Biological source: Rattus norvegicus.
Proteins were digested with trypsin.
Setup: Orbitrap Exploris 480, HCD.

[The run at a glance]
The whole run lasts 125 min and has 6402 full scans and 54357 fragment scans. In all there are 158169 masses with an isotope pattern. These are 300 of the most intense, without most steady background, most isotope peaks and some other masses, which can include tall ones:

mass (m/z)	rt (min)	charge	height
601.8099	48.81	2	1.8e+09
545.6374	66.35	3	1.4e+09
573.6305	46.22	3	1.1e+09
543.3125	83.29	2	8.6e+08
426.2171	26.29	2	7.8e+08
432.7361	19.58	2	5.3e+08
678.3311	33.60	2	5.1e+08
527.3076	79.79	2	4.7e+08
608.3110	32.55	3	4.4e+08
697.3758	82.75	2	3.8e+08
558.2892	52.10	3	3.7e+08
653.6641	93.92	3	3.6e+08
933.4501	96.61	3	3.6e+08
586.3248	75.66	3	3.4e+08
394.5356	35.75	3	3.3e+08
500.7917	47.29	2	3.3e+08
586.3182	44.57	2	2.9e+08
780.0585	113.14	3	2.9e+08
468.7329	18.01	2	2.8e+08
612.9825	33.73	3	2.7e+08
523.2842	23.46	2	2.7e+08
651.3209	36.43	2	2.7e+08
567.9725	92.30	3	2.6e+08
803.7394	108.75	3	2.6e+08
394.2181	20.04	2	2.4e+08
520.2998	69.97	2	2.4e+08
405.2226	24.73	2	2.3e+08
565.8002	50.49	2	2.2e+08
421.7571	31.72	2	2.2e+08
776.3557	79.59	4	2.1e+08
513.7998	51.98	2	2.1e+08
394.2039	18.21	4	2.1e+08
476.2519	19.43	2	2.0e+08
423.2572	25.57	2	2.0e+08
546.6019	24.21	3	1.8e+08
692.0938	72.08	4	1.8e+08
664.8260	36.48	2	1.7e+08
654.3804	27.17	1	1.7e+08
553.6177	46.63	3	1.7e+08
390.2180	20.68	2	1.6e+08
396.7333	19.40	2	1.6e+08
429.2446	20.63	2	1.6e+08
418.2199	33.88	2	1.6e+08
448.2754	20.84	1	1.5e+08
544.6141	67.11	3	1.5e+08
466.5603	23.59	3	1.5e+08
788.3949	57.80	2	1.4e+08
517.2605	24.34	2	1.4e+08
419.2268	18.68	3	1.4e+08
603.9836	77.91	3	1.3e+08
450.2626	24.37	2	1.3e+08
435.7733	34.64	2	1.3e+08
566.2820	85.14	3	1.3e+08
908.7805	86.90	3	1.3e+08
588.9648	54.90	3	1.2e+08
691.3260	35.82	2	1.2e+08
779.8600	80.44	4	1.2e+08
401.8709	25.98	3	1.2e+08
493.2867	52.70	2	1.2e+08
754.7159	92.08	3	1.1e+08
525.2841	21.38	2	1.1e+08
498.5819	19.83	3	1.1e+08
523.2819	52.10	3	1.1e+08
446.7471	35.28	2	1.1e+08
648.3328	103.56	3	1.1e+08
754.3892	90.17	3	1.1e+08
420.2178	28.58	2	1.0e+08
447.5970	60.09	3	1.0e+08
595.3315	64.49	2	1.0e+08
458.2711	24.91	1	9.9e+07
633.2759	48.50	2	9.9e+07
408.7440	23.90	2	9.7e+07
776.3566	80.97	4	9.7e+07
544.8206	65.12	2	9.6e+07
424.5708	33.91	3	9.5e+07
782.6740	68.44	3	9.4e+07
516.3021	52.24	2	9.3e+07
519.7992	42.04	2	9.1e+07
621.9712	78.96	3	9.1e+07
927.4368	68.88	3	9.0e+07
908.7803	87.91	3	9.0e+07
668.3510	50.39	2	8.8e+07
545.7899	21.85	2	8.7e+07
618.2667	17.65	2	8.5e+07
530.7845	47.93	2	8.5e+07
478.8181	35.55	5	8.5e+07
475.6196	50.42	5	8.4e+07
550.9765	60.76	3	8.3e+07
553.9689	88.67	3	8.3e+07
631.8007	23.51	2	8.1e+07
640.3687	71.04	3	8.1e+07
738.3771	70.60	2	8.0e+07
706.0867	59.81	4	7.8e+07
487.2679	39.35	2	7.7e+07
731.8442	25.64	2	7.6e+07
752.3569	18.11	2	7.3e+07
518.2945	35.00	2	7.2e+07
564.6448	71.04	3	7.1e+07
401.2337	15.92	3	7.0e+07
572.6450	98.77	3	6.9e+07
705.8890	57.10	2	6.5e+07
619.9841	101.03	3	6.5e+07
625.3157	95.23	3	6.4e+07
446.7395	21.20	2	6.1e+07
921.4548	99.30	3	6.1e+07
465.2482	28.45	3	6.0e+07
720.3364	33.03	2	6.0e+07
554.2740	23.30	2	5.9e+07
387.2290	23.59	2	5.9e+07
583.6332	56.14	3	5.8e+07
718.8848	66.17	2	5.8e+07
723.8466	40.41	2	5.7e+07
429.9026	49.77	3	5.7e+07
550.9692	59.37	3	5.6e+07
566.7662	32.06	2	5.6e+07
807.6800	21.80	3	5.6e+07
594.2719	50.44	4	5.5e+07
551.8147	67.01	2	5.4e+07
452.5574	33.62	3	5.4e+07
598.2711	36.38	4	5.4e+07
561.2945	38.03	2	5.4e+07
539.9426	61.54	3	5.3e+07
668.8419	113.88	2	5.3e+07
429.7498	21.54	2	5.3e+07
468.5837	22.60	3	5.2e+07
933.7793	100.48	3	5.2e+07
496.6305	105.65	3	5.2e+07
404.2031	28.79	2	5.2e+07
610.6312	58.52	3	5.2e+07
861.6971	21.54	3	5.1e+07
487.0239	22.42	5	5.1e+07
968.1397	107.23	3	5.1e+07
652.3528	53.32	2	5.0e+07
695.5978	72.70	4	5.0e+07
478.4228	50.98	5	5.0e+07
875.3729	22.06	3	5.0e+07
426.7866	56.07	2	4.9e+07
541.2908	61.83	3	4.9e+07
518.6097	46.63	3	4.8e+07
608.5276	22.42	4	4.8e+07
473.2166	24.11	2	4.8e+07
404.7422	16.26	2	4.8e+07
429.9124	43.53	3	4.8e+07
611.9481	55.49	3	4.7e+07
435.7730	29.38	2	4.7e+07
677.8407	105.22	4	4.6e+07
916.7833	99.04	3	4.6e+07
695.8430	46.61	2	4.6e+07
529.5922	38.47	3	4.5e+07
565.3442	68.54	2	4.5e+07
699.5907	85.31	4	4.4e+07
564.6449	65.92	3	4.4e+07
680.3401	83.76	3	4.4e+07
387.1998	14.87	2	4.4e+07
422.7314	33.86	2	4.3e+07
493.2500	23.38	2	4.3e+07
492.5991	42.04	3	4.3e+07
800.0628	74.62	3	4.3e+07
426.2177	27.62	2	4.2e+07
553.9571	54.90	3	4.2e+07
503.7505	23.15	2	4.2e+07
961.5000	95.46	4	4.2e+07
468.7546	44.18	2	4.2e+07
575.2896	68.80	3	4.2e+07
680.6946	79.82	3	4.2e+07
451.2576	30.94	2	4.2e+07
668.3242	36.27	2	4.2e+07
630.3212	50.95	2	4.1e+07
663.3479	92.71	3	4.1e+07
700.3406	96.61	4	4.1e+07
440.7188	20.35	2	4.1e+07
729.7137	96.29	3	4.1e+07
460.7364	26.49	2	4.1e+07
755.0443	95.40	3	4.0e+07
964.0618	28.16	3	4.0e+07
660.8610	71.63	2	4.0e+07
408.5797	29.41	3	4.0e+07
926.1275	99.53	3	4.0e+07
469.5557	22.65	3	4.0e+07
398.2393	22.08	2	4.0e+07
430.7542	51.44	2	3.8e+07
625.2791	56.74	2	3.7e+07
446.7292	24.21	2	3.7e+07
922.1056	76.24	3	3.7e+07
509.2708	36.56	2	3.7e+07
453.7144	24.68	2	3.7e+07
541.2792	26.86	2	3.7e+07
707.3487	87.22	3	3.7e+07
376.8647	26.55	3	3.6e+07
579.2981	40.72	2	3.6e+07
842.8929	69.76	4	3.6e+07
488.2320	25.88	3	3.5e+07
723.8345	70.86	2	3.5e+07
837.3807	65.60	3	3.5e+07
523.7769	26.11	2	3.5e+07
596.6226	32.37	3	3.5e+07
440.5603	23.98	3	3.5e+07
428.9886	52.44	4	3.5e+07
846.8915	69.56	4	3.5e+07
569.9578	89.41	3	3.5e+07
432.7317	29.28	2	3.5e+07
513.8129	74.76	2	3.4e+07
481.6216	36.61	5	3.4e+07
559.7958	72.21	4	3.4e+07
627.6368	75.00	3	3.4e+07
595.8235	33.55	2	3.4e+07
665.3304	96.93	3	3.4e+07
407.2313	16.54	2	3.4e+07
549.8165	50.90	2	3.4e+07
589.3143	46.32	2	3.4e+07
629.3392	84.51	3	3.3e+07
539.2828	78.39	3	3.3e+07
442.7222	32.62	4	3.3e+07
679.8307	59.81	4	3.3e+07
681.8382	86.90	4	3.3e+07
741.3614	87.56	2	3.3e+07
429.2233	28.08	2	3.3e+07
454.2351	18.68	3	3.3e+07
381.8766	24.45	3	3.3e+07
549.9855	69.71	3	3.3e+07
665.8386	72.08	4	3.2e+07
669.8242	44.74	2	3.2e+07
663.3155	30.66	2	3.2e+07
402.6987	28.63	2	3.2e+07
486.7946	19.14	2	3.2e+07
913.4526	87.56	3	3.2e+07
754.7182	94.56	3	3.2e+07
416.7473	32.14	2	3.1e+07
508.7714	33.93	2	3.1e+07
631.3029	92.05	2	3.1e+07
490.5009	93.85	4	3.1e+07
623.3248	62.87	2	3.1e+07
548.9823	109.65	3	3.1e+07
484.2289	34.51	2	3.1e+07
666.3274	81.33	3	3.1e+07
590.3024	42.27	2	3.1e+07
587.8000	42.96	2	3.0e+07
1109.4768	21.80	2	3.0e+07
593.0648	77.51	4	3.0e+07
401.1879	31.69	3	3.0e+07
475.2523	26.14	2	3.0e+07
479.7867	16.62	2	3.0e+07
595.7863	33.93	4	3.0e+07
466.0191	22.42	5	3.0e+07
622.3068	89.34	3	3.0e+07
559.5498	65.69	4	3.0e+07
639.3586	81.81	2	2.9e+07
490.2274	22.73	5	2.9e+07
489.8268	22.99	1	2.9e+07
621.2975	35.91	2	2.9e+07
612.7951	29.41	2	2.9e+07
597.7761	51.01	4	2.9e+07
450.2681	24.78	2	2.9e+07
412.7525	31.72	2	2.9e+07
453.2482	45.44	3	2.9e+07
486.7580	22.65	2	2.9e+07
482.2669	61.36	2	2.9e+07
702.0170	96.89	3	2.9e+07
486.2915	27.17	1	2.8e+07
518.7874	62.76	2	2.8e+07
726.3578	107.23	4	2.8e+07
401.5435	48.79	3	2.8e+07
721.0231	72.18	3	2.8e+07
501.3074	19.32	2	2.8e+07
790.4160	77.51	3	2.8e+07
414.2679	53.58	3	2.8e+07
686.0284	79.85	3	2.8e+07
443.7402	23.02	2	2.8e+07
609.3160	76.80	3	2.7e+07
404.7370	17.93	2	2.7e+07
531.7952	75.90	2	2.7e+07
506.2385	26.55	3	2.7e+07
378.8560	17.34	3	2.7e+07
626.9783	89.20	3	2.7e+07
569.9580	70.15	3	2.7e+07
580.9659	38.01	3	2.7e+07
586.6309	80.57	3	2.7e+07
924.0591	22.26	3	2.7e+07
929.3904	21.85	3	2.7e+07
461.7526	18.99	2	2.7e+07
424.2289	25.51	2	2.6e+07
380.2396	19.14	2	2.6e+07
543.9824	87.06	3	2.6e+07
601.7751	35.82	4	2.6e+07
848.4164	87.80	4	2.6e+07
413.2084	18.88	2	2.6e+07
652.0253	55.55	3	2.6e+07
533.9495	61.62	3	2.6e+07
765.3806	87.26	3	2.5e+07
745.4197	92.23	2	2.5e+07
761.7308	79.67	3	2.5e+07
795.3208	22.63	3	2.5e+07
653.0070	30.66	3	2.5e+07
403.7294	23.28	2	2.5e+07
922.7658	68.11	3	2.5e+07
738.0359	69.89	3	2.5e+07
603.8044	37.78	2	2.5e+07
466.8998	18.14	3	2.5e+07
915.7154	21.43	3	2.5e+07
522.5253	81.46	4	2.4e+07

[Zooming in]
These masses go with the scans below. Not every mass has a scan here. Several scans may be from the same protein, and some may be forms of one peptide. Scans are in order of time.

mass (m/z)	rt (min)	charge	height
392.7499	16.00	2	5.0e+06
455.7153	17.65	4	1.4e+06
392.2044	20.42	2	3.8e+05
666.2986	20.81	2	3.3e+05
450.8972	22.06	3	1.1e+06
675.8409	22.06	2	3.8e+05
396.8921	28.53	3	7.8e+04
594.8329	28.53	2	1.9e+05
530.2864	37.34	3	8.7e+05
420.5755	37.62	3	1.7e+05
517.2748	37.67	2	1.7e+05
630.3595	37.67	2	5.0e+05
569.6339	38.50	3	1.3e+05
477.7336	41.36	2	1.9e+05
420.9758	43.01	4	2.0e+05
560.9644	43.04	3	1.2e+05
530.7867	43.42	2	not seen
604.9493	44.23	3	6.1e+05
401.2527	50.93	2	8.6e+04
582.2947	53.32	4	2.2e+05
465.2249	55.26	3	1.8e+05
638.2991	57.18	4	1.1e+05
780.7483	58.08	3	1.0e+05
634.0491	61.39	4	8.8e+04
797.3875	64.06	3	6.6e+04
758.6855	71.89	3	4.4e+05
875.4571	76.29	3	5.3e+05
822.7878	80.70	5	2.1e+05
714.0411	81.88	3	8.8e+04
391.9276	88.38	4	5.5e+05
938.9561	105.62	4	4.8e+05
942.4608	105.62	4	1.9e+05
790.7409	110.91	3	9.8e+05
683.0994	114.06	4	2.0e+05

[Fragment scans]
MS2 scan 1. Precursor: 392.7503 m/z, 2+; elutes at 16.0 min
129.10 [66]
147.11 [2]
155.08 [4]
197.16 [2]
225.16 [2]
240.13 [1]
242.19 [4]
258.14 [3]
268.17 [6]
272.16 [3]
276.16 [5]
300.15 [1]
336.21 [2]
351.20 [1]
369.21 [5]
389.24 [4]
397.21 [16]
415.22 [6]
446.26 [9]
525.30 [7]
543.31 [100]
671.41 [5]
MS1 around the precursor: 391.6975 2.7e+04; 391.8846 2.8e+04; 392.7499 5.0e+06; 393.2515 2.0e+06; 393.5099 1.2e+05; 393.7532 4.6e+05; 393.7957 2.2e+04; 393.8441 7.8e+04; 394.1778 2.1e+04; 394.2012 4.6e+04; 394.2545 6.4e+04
Fragment matches:
  129.10 y1-H2O+
  147.11 y1+
  155.08 PG internal
  225.16 b2-NH3+
  242.19 b2+
  258.14 y2-H2O+
  268.17 PGL internal
  272.16 y5++
  276.16 y2+
  300.15 GLE internal
  336.21 y6++
  389.24 y3+
  397.21 PGLE internal
  446.26 y4+
  525.30 y5-H2O+
  543.31 y5+
  671.41 y6+
Leading candidate: LKPGLEK
Match confidence: 0.90
Other candidates: -

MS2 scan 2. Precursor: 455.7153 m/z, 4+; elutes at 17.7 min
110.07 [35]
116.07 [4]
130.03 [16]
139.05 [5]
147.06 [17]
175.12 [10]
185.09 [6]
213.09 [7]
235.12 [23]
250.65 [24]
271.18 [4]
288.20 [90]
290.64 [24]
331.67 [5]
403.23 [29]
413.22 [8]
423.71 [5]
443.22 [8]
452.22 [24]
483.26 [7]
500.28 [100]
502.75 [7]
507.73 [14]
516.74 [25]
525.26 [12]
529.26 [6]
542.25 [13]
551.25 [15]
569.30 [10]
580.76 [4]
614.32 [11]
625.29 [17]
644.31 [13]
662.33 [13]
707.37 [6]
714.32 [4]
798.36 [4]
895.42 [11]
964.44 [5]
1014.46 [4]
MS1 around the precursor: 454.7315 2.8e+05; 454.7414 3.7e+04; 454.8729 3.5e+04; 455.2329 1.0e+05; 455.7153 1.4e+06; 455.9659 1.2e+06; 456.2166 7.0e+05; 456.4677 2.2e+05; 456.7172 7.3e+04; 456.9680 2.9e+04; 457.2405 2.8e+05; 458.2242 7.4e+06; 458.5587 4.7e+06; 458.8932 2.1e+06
Fragment matches:
  110.07 Imm-H
  175.12 y1+
  185.09 PS internal
  213.09 PD internal
  235.12 b2+
  250.65 y4++
  271.18 y2-NH3+
  288.20 y2+
  331.67 b6++
  403.23 y3+
  423.71 b8++
  443.22 b9-H2O++
  452.22 b9++
  483.26 y4-NH3+
  500.28 y4+
  507.73 b10-H2O++
  516.74 b10++
  525.26 PSKPD internal
  614.32 y5+
  644.31 b6-H2O+
  662.33 b6+
  1014.46 b10-H2O+
Leading candidate: HPSKPDPSGEC[+71.0371]NPDLR
Match confidence: 0.90
Other candidates: -
Protein: RB binding protein 4, chromatin remodeling factor (Rbbp7, A0A8I6AQI0)

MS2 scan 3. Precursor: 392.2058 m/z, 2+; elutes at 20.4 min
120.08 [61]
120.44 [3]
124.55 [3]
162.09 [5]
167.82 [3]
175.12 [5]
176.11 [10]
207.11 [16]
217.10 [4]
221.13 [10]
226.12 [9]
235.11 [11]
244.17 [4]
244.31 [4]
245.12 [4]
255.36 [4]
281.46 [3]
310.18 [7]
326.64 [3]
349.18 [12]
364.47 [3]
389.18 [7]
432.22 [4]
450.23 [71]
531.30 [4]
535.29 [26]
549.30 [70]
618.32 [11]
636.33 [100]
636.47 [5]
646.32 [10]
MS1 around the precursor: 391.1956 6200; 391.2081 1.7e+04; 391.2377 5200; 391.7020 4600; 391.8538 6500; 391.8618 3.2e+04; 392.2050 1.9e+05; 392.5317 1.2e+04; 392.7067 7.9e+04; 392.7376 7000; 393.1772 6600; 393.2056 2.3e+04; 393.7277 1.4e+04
Fragment matches:
  120.08 Imm-F
  175.12 y1+
  207.11 a2+
  217.10 b2-H2O+
  235.11 b2+
  245.12 y2-NH3+
  349.18 y3+
  432.22 y4-H2O+
  450.23 y4+
  549.30 y5+
  618.32 y6-H2O+
  636.33 y6+
Leading candidate: FSVTSSR
Match confidence: 0.90
Other candidates: -
Protein: CRACD like (Cracdl, A0A8I6AQQ3)

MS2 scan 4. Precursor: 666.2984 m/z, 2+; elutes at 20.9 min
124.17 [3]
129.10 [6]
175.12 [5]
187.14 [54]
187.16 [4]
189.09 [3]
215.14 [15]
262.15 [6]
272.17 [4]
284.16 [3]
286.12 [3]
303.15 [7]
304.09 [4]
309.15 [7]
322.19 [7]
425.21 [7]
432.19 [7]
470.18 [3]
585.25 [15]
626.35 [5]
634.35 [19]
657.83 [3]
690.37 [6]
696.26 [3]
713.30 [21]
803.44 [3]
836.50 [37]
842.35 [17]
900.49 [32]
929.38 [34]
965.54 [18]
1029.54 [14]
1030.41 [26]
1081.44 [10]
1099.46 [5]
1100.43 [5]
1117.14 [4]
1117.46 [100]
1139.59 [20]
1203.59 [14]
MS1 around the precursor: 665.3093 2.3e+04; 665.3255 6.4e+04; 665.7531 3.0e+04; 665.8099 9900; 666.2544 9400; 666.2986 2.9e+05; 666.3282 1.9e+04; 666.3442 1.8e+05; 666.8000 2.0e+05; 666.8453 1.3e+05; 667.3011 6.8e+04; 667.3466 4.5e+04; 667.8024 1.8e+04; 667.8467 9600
Fragment matches:
  175.12 y1+
  187.14 a2+
  189.09 ST internal
  215.14 b2+
  262.15 y2+
  284.16 b3-H2O+
  425.21 y3+
  585.25 y4+
  713.30 y5+
  842.35 y6+
  929.38 y7+
  1030.41 y8+
  1099.46 y9-H2O+
  1100.43 y9-NH3+
  1117.46 y9+
Leading candidate: TLSTSEQC[+57.0215]YSR
Match confidence: 0.99
Other candidates: -
Protein: Protein Shroom2 (Shroom2, Q7TP36)

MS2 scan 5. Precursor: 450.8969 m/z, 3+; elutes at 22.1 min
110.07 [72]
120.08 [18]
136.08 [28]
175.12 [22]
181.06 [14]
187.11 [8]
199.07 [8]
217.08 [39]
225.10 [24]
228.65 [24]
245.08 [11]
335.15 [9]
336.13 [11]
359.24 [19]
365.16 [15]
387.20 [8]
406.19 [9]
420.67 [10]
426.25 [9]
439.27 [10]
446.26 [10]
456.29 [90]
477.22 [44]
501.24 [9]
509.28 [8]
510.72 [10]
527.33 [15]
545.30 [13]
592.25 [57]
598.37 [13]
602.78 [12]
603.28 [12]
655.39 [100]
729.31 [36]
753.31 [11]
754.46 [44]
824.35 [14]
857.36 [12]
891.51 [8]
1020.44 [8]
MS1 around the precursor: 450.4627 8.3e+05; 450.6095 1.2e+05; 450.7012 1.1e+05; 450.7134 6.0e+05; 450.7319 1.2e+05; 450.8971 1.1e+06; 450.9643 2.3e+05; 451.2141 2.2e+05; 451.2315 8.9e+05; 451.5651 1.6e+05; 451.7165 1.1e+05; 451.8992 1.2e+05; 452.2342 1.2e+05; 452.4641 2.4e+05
Fragment matches:
  110.07 Imm-H
  175.12 y1+
  217.08 a2+
  225.10 SH internal
  228.65 y4++
  245.08 b2+
  359.24 y3+
  439.27 y4-NH3+
  446.26 y9++
  456.29 y4+
  527.33 y5+
  545.30 y11-NH3++
  598.37 y6+
  655.39 y7+
  753.31 b7+
  754.46 y8+
  824.35 b8+
  891.51 y9+
Leading candidate: DEQSHVGAAPALR
Match confidence: 0.99
Other candidates: -
Protein: CRACD like (Cracdl, A0A8I6AQQ3)

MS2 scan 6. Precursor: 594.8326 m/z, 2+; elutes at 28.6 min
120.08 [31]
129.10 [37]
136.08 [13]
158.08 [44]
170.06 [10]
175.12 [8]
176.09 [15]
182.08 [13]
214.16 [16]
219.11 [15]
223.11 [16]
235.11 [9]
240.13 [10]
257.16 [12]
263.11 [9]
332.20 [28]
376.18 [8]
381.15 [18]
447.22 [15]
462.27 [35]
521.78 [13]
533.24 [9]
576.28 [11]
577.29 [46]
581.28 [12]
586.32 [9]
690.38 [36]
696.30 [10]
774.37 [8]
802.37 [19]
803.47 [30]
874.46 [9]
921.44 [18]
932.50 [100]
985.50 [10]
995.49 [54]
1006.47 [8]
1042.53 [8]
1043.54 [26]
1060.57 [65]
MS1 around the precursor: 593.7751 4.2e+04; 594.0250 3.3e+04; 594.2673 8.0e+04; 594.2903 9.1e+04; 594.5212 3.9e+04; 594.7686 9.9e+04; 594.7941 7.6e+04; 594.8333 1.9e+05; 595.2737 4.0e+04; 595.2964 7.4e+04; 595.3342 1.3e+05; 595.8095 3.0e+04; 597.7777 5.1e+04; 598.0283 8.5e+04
Fragment matches:
  175.12 y1+
  240.13 b2-NH3+
  257.16 b2+
  462.27 y4+
  521.78 y9-H2O++
  577.29 y5+
  586.32 precursor-NH3++
  690.38 y6+
  932.50 y8+
  1043.54 y9-NH3+
  1060.57 y9+
Leading candidate: KQELIDSISR
Match confidence: 0.99
Other candidates: -
Protein: Protein Shroom2 (Shroom2, Q7TP36)

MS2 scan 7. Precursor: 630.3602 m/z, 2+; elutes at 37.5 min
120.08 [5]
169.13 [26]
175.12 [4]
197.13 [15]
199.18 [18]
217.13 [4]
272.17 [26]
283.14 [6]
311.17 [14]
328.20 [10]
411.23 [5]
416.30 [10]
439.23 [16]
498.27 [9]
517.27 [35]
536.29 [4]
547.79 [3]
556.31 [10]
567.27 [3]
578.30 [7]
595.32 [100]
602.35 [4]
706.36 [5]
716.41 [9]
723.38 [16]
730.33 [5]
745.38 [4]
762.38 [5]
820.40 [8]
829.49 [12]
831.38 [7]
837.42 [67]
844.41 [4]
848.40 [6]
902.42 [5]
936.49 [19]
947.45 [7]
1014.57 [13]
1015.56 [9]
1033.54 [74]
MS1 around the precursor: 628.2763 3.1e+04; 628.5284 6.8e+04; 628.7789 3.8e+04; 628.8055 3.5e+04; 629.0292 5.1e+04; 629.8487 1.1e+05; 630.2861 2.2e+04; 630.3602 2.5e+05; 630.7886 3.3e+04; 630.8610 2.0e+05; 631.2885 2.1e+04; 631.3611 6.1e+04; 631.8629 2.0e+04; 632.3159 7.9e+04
Fragment matches:
  169.13 PV-CO internal
  175.12 y1+
  197.13 PV internal
  199.18 a2+
  272.17 y2+
  311.17 PVN internal
  439.23 PVNQ internal
  498.27 y4+
  517.27 y9++
  536.29 PVNQP internal
  578.30 y5-NH3+
  595.32 y5+
  723.38 y6+
  820.40 y7-NH3+
  837.42 y7+
  936.49 y8+
  1033.54 y9+
Leading candidate: LIPVNQPPEPR
Match confidence: 0.99
Other candidates: -
Protein: CRACD like (Cracdl, A0A8I6AQQ3)

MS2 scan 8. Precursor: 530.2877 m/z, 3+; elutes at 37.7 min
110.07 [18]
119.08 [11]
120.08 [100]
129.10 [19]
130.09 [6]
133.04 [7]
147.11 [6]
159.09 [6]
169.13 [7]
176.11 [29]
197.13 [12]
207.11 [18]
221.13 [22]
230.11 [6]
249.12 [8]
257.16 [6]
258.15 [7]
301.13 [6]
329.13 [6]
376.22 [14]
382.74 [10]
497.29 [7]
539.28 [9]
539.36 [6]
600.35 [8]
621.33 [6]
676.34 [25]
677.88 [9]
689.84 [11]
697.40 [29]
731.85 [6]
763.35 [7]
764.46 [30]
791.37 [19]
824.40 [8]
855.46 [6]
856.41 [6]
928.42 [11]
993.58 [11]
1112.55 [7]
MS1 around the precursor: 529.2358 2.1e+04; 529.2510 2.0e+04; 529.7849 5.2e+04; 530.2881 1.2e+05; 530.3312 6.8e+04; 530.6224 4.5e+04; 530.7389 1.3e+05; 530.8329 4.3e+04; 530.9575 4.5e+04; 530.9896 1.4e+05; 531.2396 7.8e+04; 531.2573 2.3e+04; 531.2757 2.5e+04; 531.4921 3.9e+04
Fragment matches:
  120.08 Imm-F
  207.11 a2+
  497.29 y9++
  600.35 y5+
  621.33 y11++
  677.88 y12++
  697.40 y6+
  993.58 y9+
Leading candidate: SFLM[+15.9949]TPAKPPVTQR
Match confidence: 0.90
Other candidates: -
Protein: CRACD like (Cracdl, A0A8I6AQQ3)

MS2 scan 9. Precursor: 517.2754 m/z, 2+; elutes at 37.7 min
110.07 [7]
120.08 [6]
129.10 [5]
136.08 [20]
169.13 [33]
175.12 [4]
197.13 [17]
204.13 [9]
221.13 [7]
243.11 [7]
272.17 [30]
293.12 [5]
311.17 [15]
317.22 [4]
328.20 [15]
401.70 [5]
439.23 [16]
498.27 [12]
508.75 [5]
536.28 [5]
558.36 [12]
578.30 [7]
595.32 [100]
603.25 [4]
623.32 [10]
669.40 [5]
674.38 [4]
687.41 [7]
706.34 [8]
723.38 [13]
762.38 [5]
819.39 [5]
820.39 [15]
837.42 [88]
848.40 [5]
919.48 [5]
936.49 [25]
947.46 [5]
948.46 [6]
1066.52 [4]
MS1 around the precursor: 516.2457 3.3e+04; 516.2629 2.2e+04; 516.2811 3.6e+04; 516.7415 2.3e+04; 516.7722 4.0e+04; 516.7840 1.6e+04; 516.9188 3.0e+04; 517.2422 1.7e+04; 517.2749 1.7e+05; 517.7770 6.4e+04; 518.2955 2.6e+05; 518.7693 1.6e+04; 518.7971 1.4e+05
Compared with scan 7, the neutral mass is about 226.17 Da lighter. The two peak together, so the shorter may have broken off the longer in the ion source. Shared peaks include that scan's y1+, y2+, y4+, y5+, y6+, y7+ and y8+.
Fragment matches:
  169.13 a2+
  175.12 y1+
  197.13 b2+
  243.11 NQ internal
  272.17 y2+
  311.17 b3+
  439.23 b4+
  498.27 y4+
  536.28 b5+
  578.30 y5-NH3+
  595.32 y5+
  723.38 y6+
  762.38 b7+
  820.39 y7-NH3+
  837.42 y7+
  936.49 y8+
Leading candidate: PVNQPPEPR
Match confidence: 0.99
Other candidates: -
Protein: CRACD like (Cracdl, A0A8I6AQQ3)

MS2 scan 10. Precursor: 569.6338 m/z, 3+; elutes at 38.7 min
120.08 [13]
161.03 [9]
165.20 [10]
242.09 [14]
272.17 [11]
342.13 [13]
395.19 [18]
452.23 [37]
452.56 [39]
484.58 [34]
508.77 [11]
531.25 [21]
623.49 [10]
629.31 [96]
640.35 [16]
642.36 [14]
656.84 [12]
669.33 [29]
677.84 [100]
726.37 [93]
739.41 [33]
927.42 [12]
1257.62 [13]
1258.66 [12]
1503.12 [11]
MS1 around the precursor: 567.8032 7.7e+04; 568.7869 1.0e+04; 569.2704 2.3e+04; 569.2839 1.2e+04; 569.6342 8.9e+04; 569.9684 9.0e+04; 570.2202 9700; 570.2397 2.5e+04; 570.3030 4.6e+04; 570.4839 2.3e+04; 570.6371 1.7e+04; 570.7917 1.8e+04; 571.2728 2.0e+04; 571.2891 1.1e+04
Fragment matches:
  272.17 y2+
  342.13 EPD internal
  484.58 y12+++
  531.25 y8++
  629.31 y10++
  640.35 y5+
  669.33 y11-NH3++
  677.84 y11++
  726.37 y12++
  1257.62 y10+
Leading candidate: AAIPPPVYEEPDRPR
Match confidence: 0.90
Other candidates: -
Protein: Splicing factor 45 (Rbm17, Q6AY02)

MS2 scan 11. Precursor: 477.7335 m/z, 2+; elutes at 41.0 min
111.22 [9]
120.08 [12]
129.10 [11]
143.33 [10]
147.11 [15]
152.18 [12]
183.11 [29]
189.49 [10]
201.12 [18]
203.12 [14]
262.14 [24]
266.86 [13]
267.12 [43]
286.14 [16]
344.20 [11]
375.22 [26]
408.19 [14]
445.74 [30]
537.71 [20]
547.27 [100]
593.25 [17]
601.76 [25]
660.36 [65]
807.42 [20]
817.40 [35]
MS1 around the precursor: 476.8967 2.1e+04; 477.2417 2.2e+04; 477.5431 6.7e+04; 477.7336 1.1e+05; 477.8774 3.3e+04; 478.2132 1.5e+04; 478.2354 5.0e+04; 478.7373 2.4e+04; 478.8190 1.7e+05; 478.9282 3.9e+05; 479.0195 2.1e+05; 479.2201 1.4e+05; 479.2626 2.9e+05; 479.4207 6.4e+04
Fragment matches:
  120.08 Imm-F
  129.10 y1-H2O+
  147.11 y1+
  262.14 y2+
  267.12 a2+
  286.14 IGD internal
  344.20 b3-CH4SO+
  375.22 y3+
  408.19 b3+
  445.74 precursor-CH4SO++
  547.27 y5+
  660.36 y6+
  807.42 y7+
Leading candidate: M[+15.9949]FIGDLDK
Match confidence: 0.99
Other candidates: -
Protein: Protein Shroom2 (Shroom2, Q7TP36)

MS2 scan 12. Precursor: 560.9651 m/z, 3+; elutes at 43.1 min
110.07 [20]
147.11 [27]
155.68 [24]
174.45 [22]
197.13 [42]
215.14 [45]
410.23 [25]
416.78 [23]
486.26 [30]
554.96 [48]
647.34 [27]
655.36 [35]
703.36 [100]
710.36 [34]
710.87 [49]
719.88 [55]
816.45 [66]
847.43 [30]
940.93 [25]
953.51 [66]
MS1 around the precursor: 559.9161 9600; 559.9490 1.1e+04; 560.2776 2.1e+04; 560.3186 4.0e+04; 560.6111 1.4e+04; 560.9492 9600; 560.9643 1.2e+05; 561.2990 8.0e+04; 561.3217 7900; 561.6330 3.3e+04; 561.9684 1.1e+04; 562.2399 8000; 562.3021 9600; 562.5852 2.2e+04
Fragment matches:
  110.07 Imm-H
  147.11 y1+
  215.14 a2+
  486.26 LEDK internal
  554.96 precursor-H2O+++
  655.36 y11++
  703.36 y6+
  710.87 y12-H2O++
  719.88 y12++
  816.45 y7+
  847.43 b7-H2O+
  953.51 y8+
Leading candidate: ELEDKIHLGEEQLK
Match confidence: 0.90
Other candidates: -
Protein: Protein Shroom2 (Shroom2, Q7TP36)

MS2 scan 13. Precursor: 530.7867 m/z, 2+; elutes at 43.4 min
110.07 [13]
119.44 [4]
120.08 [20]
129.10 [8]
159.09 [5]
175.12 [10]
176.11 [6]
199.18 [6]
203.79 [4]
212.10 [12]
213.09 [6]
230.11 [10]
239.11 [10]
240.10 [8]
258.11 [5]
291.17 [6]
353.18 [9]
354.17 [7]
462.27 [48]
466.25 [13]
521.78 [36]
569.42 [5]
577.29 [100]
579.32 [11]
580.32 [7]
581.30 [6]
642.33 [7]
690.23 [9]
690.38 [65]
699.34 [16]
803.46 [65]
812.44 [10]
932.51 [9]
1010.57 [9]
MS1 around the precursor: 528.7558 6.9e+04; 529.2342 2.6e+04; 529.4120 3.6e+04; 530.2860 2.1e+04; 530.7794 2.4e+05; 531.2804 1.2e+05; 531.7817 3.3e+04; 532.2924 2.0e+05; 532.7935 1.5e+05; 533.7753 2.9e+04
Compared with scan 6, this peptide measures about 128.09 Da lighter. Recurring here: that scan's y1+, y4+, y5+, y6+ and y8+.
Fragment matches:
  175.12 y1+
  230.11 a2+
  240.10 b2-H2O+
  258.11 b2+
  353.18 b3-H2O+
  354.17 b3-NH3+
  462.27 y4+
  521.78 precursor-H2O++
  577.29 y5+
  581.30 b5-H2O+
  690.38 y6+
  803.46 y7+
  932.51 y8+
Leading candidate: QELIDSISR
Match confidence: 0.99
Other candidates: -
Protein: Protein Shroom2 (Shroom2, Q7TP36)

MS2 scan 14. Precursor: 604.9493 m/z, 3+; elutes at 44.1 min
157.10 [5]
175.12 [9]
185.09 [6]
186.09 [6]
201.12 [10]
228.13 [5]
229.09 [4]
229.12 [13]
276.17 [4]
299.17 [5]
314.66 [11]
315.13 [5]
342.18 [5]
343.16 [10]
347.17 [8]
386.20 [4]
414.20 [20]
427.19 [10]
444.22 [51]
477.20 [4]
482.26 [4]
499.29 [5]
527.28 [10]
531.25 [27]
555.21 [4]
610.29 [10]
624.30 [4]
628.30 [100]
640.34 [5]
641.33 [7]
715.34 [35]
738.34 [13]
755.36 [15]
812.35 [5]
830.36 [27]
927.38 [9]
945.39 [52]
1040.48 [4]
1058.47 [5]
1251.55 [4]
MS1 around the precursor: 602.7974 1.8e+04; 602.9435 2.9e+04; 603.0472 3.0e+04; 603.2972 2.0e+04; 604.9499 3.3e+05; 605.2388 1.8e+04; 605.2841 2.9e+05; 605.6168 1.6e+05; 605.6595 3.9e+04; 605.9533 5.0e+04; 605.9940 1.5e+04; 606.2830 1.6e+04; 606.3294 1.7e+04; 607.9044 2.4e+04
Fragment matches:
  175.12 y1+
  186.09 NA internal
  201.12 a2+
  228.13 LN internal
  229.09 NN internal
  229.12 b2+
  299.17 NAL internal
  314.66 y6++
  315.13 ENA internal
  342.18 LNN internal
  343.16 b3+
  347.17 y3+
  386.20 a4+
  414.20 b4+
  427.19 y4-NH3+
  444.22 y4+
  499.29 a5+
  527.28 b5+
  531.25 y5+
  610.29 y6-H2O+
  624.30 b6-NH3+
  628.30 y6+
  641.33 b6+
  715.34 y7+
  738.34 b7-NH3+
  755.36 b7+
  812.35 y8-H2O+
  830.36 y8+
  927.38 y9-H2O+
  945.39 y9+
  1058.47 y10+
Leading candidate: VENALNNLDDSPSPGDR
Match confidence: 0.99
Other candidates: -
Protein: Protein Shroom2 (Shroom2, Q7TP36)

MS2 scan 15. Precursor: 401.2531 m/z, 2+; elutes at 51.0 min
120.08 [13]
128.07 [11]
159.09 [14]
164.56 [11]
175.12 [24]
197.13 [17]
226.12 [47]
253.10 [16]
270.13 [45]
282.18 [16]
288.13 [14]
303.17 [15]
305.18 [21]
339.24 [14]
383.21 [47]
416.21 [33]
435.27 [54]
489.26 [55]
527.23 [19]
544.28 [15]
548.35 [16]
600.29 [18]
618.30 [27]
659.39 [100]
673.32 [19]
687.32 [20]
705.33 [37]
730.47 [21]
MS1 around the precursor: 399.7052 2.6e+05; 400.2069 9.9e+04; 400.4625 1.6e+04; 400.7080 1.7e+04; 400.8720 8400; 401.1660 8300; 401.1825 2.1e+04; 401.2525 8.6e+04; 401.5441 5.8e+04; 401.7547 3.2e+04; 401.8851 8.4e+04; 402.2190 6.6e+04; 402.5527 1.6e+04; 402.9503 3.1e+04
Fragment matches: -
Leading candidate: unknown

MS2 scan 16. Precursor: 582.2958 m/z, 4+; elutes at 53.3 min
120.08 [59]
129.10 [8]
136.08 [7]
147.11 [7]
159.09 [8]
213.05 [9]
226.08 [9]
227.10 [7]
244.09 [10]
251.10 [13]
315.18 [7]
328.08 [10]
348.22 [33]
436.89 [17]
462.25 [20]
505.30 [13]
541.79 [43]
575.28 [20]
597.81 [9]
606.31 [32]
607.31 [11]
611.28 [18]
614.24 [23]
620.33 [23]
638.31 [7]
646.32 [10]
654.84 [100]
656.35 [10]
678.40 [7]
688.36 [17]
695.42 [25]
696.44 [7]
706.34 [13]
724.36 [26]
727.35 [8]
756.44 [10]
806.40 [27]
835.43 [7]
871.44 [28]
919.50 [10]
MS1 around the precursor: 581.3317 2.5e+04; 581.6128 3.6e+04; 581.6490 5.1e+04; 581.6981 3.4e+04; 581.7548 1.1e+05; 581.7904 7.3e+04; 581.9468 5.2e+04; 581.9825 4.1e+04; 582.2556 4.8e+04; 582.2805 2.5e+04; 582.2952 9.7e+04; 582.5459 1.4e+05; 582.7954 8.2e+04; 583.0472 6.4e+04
Fragment matches:
  120.08 Imm-F
  227.10 PE internal
  244.09 QD internal
  348.22 y6++
  436.89 y12+++
  541.79 y10++
  597.81 y11-NH3++
  606.31 y11++
  611.28 b6+
  614.24 PESGQD internal
  646.32 y12-NH3++
  654.84 y12++
  678.40 y6-NH3+
  695.42 y6+
  706.34 b7-H2O+
  724.36 b7+
  871.44 b8+
Leading candidate: ALSHDSIFFPESGQDPARPVR
Match confidence: 0.90
Other candidates: -
Protein: CRACD like (Cracdl, A0A8I6AQQ3)

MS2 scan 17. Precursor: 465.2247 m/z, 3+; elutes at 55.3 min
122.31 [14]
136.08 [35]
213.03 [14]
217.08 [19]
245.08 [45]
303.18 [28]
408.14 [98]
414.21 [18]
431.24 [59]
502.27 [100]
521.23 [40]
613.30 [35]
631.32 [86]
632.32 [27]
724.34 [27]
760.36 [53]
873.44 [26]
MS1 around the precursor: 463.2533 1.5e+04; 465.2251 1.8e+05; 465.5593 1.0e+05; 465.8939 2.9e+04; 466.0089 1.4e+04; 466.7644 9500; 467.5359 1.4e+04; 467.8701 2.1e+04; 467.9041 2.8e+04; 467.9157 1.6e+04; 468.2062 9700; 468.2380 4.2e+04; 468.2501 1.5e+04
Fragment matches:
  136.08 Imm-Y
  217.08 a2+
  245.08 b2+
  303.18 y2+
  408.14 b3+
  414.21 y3-NH3+
  431.24 y3+
  502.27 y4+
  521.23 b4+
  613.30 y5-H2O+
  631.32 y5+
  760.36 y6+
  873.44 y7+
Leading candidate: DEYLLEEAQQR
Match confidence: 0.99
Other candidates: -
Protein: Protein Shroom2 (Shroom2, Q7TP36)

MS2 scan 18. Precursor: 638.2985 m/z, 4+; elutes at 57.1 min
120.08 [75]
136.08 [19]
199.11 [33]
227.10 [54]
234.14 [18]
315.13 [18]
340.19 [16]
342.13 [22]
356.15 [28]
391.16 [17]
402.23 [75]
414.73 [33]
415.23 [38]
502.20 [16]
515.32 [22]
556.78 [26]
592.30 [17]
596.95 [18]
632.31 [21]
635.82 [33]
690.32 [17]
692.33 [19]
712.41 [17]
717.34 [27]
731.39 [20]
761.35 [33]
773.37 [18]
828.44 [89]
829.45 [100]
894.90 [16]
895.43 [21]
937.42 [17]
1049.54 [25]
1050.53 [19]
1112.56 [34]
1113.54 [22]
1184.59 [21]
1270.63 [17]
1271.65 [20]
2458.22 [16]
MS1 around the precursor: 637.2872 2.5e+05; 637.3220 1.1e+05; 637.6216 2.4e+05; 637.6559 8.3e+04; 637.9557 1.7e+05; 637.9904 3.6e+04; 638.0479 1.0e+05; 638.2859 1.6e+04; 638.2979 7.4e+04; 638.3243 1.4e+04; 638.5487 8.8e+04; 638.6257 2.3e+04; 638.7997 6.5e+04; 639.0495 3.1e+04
Fragment matches:
  136.08 Imm-Y
  356.15 EPE internal
  391.16 b3+
  556.78 y10++
  592.30 y11++
  596.95 y16+++
  632.31 b5+
  635.82 y12++
  717.34 y13++
  761.35 b6+
  1112.56 y10+
  1270.63 y12+
Leading candidate: M[+15.9949]KDLQEPEEYSAGDLDHDLSIK isolated at M+1
Match confidence: 0.90
Other candidates: -
Protein: Protein Shroom2 (Shroom2, Q7TP36)

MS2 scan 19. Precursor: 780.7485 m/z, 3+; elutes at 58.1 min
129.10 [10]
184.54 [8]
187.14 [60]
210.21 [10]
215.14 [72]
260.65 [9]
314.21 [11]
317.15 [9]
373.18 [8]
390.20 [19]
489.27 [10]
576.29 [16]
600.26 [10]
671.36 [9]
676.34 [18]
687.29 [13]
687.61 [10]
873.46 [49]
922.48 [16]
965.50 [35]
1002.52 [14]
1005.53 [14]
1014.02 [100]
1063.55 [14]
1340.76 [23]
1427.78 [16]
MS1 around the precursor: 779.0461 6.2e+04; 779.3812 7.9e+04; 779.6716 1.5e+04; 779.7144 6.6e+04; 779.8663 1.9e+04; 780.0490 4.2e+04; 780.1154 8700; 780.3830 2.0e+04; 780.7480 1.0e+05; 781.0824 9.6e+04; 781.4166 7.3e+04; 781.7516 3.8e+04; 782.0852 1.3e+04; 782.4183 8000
Fragment matches:
  129.10 y1-H2O+
  187.14 a2+
  215.14 b2+
  314.21 b3+
  390.20 y3+
  489.27 y4+
  576.29 y5+
  676.34 y20+++
  873.46 y8+
  965.50 y19++
  1002.52 y9+
  1014.02 y20++
  1063.55 y21++
  1340.76 y12+
  1427.78 y13+
Leading candidate: TLVPSGSAAESPLKEPSLSVQDK
Match confidence: 0.90
Other candidates: -
Protein: CRACD like (Cracdl, A0A8I6AQQ3)

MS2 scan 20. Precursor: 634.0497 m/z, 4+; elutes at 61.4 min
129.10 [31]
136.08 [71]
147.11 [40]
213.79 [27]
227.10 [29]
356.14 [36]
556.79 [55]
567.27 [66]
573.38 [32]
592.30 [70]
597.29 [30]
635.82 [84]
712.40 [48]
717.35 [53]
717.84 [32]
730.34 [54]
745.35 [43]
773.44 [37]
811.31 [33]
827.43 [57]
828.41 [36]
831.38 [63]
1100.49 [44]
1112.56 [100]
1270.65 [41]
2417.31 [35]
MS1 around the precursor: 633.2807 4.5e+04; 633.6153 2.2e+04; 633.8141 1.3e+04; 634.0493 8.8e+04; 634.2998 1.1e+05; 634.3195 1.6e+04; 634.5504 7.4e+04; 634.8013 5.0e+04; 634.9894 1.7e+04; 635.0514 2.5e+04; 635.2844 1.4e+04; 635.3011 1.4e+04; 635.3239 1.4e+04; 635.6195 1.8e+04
Fragment matches:
  129.10 y1-H2O+
  136.08 Imm-Y
  147.11 y1+
  227.10 EP internal
  356.14 EPE internal
  556.79 y10++
  592.30 y11++
  635.82 y12++
  712.40 y6+
  717.35 y13++
  745.35 b6+
  827.43 y7+
  1100.49 b9+
  1112.56 y10+
  1270.65 y12+
Leading candidate: MKDLQEPEEYSAGDLDHDLSIK
Match confidence: 0.90
Other candidates: -
Protein: Protein Shroom2 (Shroom2, Q7TP36)

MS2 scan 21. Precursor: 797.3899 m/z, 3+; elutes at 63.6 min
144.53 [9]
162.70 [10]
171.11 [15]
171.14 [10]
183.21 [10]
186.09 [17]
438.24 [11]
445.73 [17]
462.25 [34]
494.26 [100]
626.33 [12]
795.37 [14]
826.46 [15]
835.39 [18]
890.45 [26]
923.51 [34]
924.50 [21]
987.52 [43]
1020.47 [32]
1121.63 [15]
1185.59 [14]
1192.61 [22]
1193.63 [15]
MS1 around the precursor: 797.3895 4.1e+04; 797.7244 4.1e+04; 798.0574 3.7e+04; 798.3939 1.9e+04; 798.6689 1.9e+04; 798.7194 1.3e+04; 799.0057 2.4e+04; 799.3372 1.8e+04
Fragment matches:
  186.09 b2+
  445.73 y7++
  462.25 y8-CH4SO++
  494.26 y8++
  890.45 y7+
  923.51 y8-CH4SO+
  987.52 y8+
  1020.47 b12+
  1185.59 y10+
Leading candidate: GQPPAATGPGADGQPTPPWITM[+15.9949]AR
Match confidence: 0.60
Other candidates: -
Protein: CRACD like (Cracdl, A0A8I6AQQ3), if the peptide is right

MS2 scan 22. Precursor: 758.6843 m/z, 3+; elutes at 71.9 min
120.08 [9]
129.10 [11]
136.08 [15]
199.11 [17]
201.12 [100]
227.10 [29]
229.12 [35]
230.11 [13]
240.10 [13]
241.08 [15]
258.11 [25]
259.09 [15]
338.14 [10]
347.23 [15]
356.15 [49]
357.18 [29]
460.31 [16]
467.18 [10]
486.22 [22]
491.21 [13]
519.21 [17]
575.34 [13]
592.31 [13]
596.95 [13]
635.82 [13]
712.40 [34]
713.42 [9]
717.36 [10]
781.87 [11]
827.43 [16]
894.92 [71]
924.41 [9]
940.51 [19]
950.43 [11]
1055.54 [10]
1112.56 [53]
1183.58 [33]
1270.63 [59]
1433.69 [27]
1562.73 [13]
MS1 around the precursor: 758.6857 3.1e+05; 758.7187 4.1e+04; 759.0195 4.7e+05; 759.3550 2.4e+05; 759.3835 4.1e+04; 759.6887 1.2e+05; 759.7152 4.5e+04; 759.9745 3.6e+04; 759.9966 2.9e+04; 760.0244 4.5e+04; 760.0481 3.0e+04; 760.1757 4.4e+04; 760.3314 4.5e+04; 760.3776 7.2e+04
Compared with scan 20, this peptide measures about 259.14 Da lighter. Shared peaks include scan 20's y6+, y7+, y10+, y11++, y12+ and y12++. Shifted by that mass: scan 20's b6+ to 486.22 (b4+ here).
Fragment matches:
  129.10 y1-H2O+
  136.08 Imm-Y
  199.11 EP-CO internal
  201.12 a2+
  227.10 EP internal
  229.12 b2+
  230.11 QE-CO internal
  240.10 QE-H2O internal
  241.08 EE-H2O internal
  258.11 QE internal
  259.09 EE internal
  338.14 EPE-H2O internal
  347.23 y3+
  356.15 EPE internal
  357.18 b3+
  460.31 y4+
  486.22 b4+
  575.34 y5+
  592.31 y11++
  635.82 y12++
  712.40 y6+
  781.87 y14++
  827.43 y7+
  894.92 y16++
  940.51 y8+
  950.43 y17-H2O++
  1055.54 y9+
  1112.56 y10+
  1270.63 y12+
  1433.69 y13+
  1562.73 y14+
Leading candidate: DLQEPEEYSAGDLDHDLSIK
Match confidence: 0.99
Other candidates: -
Protein: Protein Shroom2 (Shroom2, Q7TP36)

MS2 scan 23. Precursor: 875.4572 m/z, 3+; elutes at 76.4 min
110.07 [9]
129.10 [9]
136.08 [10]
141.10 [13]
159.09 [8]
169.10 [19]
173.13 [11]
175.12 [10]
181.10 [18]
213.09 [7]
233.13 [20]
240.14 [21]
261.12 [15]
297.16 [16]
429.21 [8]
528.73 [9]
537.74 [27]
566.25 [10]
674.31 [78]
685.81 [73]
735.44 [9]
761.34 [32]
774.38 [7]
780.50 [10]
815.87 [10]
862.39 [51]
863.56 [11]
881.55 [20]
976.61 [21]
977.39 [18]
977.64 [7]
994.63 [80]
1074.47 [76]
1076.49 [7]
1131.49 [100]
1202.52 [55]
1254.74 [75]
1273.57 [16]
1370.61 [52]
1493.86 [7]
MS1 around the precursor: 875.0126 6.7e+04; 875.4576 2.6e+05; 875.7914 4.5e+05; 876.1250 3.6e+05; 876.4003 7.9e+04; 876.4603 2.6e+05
Fragment matches:
  136.08 Imm-Y
  141.10 PA-CO internal
  169.10 PA internal
  175.12 y1+
  213.09 PD internal
  233.13 PY-CO internal
  240.14 PAA internal
  261.12 PY internal
  297.16 PAAG internal
  429.21 PYPA internal
  528.73 y10-H2O++
  537.74 y10++
  566.25 y11++
  674.31 y6+
  685.81 y14++
  761.34 y7+
  780.50 b7+
  815.87 y16++
  862.39 y8+
  881.55 b8+
  976.61 b9-H2O+
  994.63 b9+
  1074.47 y10+
  1131.49 y11+
  1202.52 y12+
  1254.74 b11+
  1273.57 y13+
  1370.61 y14+
  1493.86 b14+
Leading candidate: KPLLQSLTLPYPAAGPDTSPGESER
Match confidence: 0.99
Other candidates: -
Protein: CRACD like (Cracdl, A0A8I6AQQ3)

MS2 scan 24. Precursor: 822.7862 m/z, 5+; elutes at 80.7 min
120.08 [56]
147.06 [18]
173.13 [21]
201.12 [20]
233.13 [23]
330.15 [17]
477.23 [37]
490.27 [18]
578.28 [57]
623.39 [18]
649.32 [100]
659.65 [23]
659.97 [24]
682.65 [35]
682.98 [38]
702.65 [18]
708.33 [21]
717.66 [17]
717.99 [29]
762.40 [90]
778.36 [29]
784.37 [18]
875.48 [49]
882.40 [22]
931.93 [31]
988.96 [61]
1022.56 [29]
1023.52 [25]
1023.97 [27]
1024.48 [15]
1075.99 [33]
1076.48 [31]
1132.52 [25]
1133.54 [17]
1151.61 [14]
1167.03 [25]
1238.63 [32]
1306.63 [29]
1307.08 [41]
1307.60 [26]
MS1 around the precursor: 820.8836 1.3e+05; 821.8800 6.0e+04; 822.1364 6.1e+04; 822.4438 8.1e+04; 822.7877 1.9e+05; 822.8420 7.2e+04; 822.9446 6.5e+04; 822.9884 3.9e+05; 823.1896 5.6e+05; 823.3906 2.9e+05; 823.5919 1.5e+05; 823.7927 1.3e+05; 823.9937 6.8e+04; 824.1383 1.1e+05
Fragment matches:
  120.08 Imm-F
  173.13 LS-CO internal
  201.12 LS internal
  477.23 y5+
  578.28 y6+
  649.32 y7+
  659.65 b19+++
  717.66 b20+++
  717.99 b20+++ M+1
  762.40 y8+
  784.37 b22+++
  875.48 y9+
  882.40 b17++
  931.93 b18++
  988.96 b19++
  1022.56 y10+
  1075.99 b20++
  1132.52 b21++
  1151.61 y11+
  1167.03 b22-H2O++
  1238.63 y12+
  1307.60 b13-H2O+
Leading candidate: SNNTSKPSHSVDAHTAEVNC[+71.0371]LSFNPYSEFILATGSADK
Match confidence: 0.40
Other candidates: -
Protein: RB binding protein 4, chromatin remodeling factor (Rbbp7, A0A8I6AQI0), if the peptide is right

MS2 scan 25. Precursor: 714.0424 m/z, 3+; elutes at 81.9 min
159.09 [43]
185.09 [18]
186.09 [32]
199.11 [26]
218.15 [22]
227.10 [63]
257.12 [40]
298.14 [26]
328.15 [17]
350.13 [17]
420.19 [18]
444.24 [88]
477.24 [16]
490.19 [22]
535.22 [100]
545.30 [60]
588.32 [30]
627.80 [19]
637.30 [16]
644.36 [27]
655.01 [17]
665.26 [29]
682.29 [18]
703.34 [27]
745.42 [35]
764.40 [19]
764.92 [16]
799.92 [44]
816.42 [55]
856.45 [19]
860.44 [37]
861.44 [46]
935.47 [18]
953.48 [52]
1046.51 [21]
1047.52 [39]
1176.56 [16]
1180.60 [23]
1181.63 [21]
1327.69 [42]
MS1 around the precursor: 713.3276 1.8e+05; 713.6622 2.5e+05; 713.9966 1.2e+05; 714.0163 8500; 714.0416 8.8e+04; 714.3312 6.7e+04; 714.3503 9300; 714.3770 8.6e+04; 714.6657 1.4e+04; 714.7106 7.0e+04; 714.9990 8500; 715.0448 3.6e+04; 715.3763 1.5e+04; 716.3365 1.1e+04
Fragment matches:
  477.24 y8++
  588.32 y5+
  703.34 y6+
  764.40 y13++
  799.92 y14++
  816.42 y7+
  856.45 y15++
  935.47 y8-H2O+
  953.48 y8+
  1180.60 y10+
  1327.69 y11+
Leading candidate: AAQSALATVFNLHLDQTPSR
Match confidence: 0.90
Other candidates: -
Protein: Double-stranded RNA-specific editase 1 (Adarb1, P51400)

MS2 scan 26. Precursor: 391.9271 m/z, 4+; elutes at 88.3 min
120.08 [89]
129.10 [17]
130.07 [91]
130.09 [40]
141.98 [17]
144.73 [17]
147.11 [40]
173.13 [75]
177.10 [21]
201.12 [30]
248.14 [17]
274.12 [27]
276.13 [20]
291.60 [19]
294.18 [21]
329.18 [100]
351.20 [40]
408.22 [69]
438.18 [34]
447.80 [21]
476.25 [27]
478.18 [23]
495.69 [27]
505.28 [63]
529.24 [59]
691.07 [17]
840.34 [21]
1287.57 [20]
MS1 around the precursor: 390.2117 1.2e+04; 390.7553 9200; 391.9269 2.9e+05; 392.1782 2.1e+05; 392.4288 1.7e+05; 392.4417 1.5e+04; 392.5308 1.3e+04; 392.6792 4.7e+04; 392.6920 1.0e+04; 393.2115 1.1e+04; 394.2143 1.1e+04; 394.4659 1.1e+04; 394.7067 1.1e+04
Fragment matches: -
Leading candidate: unknown

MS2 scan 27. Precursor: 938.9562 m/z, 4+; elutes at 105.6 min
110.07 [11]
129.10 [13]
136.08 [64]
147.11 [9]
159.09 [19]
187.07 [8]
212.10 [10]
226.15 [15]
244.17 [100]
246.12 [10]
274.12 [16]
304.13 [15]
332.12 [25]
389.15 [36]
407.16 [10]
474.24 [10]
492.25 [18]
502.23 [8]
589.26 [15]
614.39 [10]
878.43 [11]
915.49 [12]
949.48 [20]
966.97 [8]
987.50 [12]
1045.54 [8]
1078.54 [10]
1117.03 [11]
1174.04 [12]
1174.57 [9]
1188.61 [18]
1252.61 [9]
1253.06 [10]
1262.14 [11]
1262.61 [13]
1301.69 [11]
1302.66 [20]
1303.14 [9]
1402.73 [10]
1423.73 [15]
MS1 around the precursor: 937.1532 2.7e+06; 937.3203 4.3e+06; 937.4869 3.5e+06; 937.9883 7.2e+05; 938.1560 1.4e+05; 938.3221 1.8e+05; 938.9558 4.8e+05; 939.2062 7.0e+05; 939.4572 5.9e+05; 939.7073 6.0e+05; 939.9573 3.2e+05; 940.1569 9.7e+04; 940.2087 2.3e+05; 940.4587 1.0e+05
Fragment matches:
  110.07 Imm-H
  129.10 y1-H2O+
  136.08 Imm-Y
  147.11 y1+
  159.09 Imm-W
  187.07 b2+
  212.10 NP internal
  226.15 y2-H2O+
  244.17 y2+
  246.12 SW-CO internal
  274.12 SW internal
  332.12 b3-H2O+
  389.15 b4-H2O+
  407.16 b4+
  502.23 b5-H2O+
  589.26 b6-H2O+
  614.39 y6+
  915.49 y8+
  949.48 y26+++
  987.50 y27+++
  1078.54 y29+++
  1188.61 y10+
  1252.61 y23-H2O++
  1301.69 y11+
  1402.73 y12+
  1423.73 y26++
Leading candidate: EGYGLSWNPNLSGHLLSASDDHTIC[+57.0215]LWDISAVPK
Match confidence: 0.90
Other candidates: -
Protein: RB binding protein 4, chromatin remodeling factor (Rbbp7, A0A8I6AQI0)

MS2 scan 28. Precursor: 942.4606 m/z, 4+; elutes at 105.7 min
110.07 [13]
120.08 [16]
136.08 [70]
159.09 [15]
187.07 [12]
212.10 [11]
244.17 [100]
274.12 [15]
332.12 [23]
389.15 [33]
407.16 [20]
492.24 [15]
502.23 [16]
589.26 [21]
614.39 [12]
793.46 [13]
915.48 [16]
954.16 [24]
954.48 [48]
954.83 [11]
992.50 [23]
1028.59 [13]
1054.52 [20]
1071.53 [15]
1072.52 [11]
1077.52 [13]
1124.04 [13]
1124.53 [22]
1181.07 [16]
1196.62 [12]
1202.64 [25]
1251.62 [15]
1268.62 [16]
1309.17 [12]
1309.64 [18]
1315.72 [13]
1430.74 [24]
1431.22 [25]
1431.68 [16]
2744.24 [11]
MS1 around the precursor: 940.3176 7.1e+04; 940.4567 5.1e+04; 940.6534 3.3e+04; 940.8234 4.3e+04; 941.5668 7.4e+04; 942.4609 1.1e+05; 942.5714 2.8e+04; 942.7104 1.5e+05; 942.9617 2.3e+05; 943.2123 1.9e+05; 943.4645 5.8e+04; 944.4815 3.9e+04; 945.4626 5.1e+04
Fragment matches:
  110.07 Imm-H
  136.08 Imm-Y
  159.09 Imm-W
  187.07 b2+
  212.10 NP internal
  244.17 y2+
  274.12 SW internal
  332.12 b3-H2O+
  389.15 b4-H2O+
  407.16 b4+
  502.23 b5-H2O+
  589.26 b6-H2O+
  614.39 y6+
  915.48 y8+
  954.16 y26+++
  954.48 y26+++ M+1
  992.50 b19++
  1028.59 y9+
  1071.53 y19++
  1196.62 y21++
  1202.64 y10+
  1268.62 y23++
  1315.72 y11+
  1430.74 y26++
Leading candidate: EGYGLSWNPNLSGHLLSASDDHTIC[+71.0371]LWDISAVPK
Match confidence: 0.40
Other candidates: -
Protein: RB binding protein 4, chromatin remodeling factor (Rbbp7, A0A8I6AQI0), if the peptide is right

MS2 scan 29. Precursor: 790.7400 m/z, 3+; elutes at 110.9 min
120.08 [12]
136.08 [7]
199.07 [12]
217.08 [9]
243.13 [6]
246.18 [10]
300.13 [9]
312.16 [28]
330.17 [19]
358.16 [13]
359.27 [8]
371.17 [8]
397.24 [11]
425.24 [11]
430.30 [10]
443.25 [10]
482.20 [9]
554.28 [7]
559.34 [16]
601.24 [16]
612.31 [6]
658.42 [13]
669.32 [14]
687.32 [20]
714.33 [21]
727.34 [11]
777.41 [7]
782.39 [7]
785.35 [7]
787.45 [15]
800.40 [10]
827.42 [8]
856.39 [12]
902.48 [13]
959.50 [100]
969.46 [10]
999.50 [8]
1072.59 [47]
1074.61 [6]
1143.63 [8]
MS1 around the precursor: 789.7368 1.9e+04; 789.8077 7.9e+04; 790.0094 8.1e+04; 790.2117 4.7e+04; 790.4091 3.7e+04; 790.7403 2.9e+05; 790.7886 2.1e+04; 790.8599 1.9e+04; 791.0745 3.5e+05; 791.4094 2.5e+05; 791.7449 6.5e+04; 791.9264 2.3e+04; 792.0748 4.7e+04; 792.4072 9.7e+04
Fragment matches:
  199.07 b2-H2O+
  217.08 b2+
  243.13 LE internal
  246.18 y2+
  300.13 ANN internal
  312.16 b3-H2O+
  330.17 b3+
  358.16 LED internal
  359.27 y3+
  371.17 ANNA internal
  425.24 b4-H2O+
  430.30 y4+
  443.25 b4+
  554.28 b5-H2O+
  559.34 y5+
  658.42 y6+
  669.32 b6-H2O+
  687.32 b6+
  782.39 b7-H2O+
  787.45 y7+
  800.40 b7+
  902.48 y8+
  959.50 y9+
  999.50 b9+
  1072.59 y10+
  1143.63 y11+
Leading candidate: ESLLEDIQANNALGDEVEAIVK
Match confidence: 0.99
Other candidates: -
Protein: Protein Shroom2 (Shroom2, Q7TP36)

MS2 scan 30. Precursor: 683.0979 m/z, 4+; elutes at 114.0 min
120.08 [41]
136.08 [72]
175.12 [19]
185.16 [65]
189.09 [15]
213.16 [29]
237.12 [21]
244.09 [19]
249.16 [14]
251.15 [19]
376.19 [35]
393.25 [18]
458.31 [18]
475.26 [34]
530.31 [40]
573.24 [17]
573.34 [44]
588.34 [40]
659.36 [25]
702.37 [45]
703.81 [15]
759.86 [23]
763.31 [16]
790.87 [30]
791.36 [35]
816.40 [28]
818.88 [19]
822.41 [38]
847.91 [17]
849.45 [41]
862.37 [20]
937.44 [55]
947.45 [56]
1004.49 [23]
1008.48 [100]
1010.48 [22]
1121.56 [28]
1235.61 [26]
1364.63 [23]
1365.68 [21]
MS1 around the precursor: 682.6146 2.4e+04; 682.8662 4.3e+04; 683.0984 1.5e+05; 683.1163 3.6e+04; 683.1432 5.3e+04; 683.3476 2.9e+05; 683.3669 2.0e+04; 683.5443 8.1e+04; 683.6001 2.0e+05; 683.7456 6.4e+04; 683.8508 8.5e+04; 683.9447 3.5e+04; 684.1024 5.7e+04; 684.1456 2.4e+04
Fragment matches:
  120.08 Imm-F
  136.08 Imm-Y
  185.16 a2+
  213.16 b2+
  244.09 EN internal
  376.19 FDI internal
  393.25 y3+
  475.26 b4+
  530.31 y4+
  588.34 b5+
  659.36 y5+
  790.87 y13++
  822.41 y6+
  937.44 y7+
  1008.48 y8+
  1121.56 y9+
  1235.61 y10+
Leading candidate: IVFDILATYLSEENLADYEHFVK
Match confidence: 0.99
Other candidates: -
Protein: Protein Shroom2 (Shroom2, Q7TP36)

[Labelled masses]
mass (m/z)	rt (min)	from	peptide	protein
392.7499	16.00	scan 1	LKPGLEK	-
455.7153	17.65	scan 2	HPSKPDPSGEC[+71.0371]NPDLR	Rbbp7
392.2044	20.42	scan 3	FSVTSSR	Cracdl
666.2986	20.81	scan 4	TLSTSEQC[+57.0215]YSR	Shroom2
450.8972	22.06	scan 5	DEQSHVGAAPALR	Cracdl
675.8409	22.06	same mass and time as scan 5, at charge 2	DEQSHVGAAPALR	Cracdl
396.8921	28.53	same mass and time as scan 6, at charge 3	KQELIDSISR	Shroom2
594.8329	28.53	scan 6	KQELIDSISR	Shroom2
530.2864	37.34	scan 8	SFLM[+15.9949]TPAKPPVTQR	Cracdl
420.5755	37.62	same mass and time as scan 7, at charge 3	LIPVNQPPEPR	Cracdl
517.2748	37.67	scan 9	PVNQPPEPR	Cracdl
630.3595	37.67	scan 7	LIPVNQPPEPR	Cracdl
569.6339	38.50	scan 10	AAIPPPVYEEPDRPR	Rbm17
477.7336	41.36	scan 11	M[+15.9949]FIGDLDK	Shroom2
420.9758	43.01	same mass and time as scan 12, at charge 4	ELEDKIHLGEEQLK	Shroom2
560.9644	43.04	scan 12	ELEDKIHLGEEQLK	Shroom2
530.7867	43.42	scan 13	QELIDSISR	Shroom2
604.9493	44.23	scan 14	VENALNNLDDSPSPGDR	Shroom2
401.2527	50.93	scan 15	not assigned	-
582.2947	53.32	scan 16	ALSHDSIFFPESGQDPARPVR	Cracdl
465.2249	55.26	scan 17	DEYLLEEAQQR	Shroom2
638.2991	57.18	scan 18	M[+15.9949]KDLQEPEEYSAGDLDHDLSIK isolated at M+1	Shroom2
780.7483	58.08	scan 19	TLVPSGSAAESPLKEPSLSVQDK	Cracdl
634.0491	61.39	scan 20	MKDLQEPEEYSAGDLDHDLSIK	Shroom2
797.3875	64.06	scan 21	GQPPAATGPGADGQPTPPWITM[+15.9949]AR (uncertain)	Cracdl, if the peptide is right
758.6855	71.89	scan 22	DLQEPEEYSAGDLDHDLSIK	Shroom2
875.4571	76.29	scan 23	KPLLQSLTLPYPAAGPDTSPGESER	Cracdl
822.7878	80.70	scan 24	SNNTSKPSHSVDAHTAEVNC[+71.0371]LSFNPYSEFILATGSADK (only a guess)	Rbbp7, if the peptide is right
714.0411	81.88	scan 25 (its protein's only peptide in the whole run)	AAQSALATVFNLHLDQTPSR	Adarb1 (rests on one peptide)
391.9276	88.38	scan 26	not assigned	-
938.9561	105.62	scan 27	EGYGLSWNPNLSGHLLSASDDHTIC[+57.0215]LWDISAVPK	Rbbp7
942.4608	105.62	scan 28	EGYGLSWNPNLSGHLLSASDDHTIC[+71.0371]LWDISAVPK (only a guess)	Rbbp7, if the peptide is right
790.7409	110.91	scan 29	ESLLEDIQANNALGDEVEAIVK	Shroom2
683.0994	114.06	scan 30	IVFDILATYLSEENLADYEHFVK	Shroom2

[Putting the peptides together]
- Scans 2 and 27: 2 peptides of RB binding protein 4, chromatin remodeling factor (Rbbp7, A0A8I6AQI0). These scans cover residues 157-172 and 179-212 of its 489 residues. Scans 24 and 28 may belong here too.
- Scans 3, 5, 7, 8, 9, 16, 19 and 23: 8 peptides of CRACD like (Cracdl, A0A8I6AQQ3). These scans cover residues 117-137, 708-730, 772-778, 918-930, 958-993 and 1078-1091 of its 1160 residues. Scan 21 may belong here too.
- Scans 4, 6, 11, 12, 13, 14, 17, 18, 20, 22, 29 and 30: 11 peptides of Protein Shroom2 (Shroom2, Q7TP36). These scans cover residues 1026-1036, 1129-1139, 1222-1253, 1263-1284, 1297-1304, 1319-1335, 1365-1387 and 1398-1411 of its 1423 residues.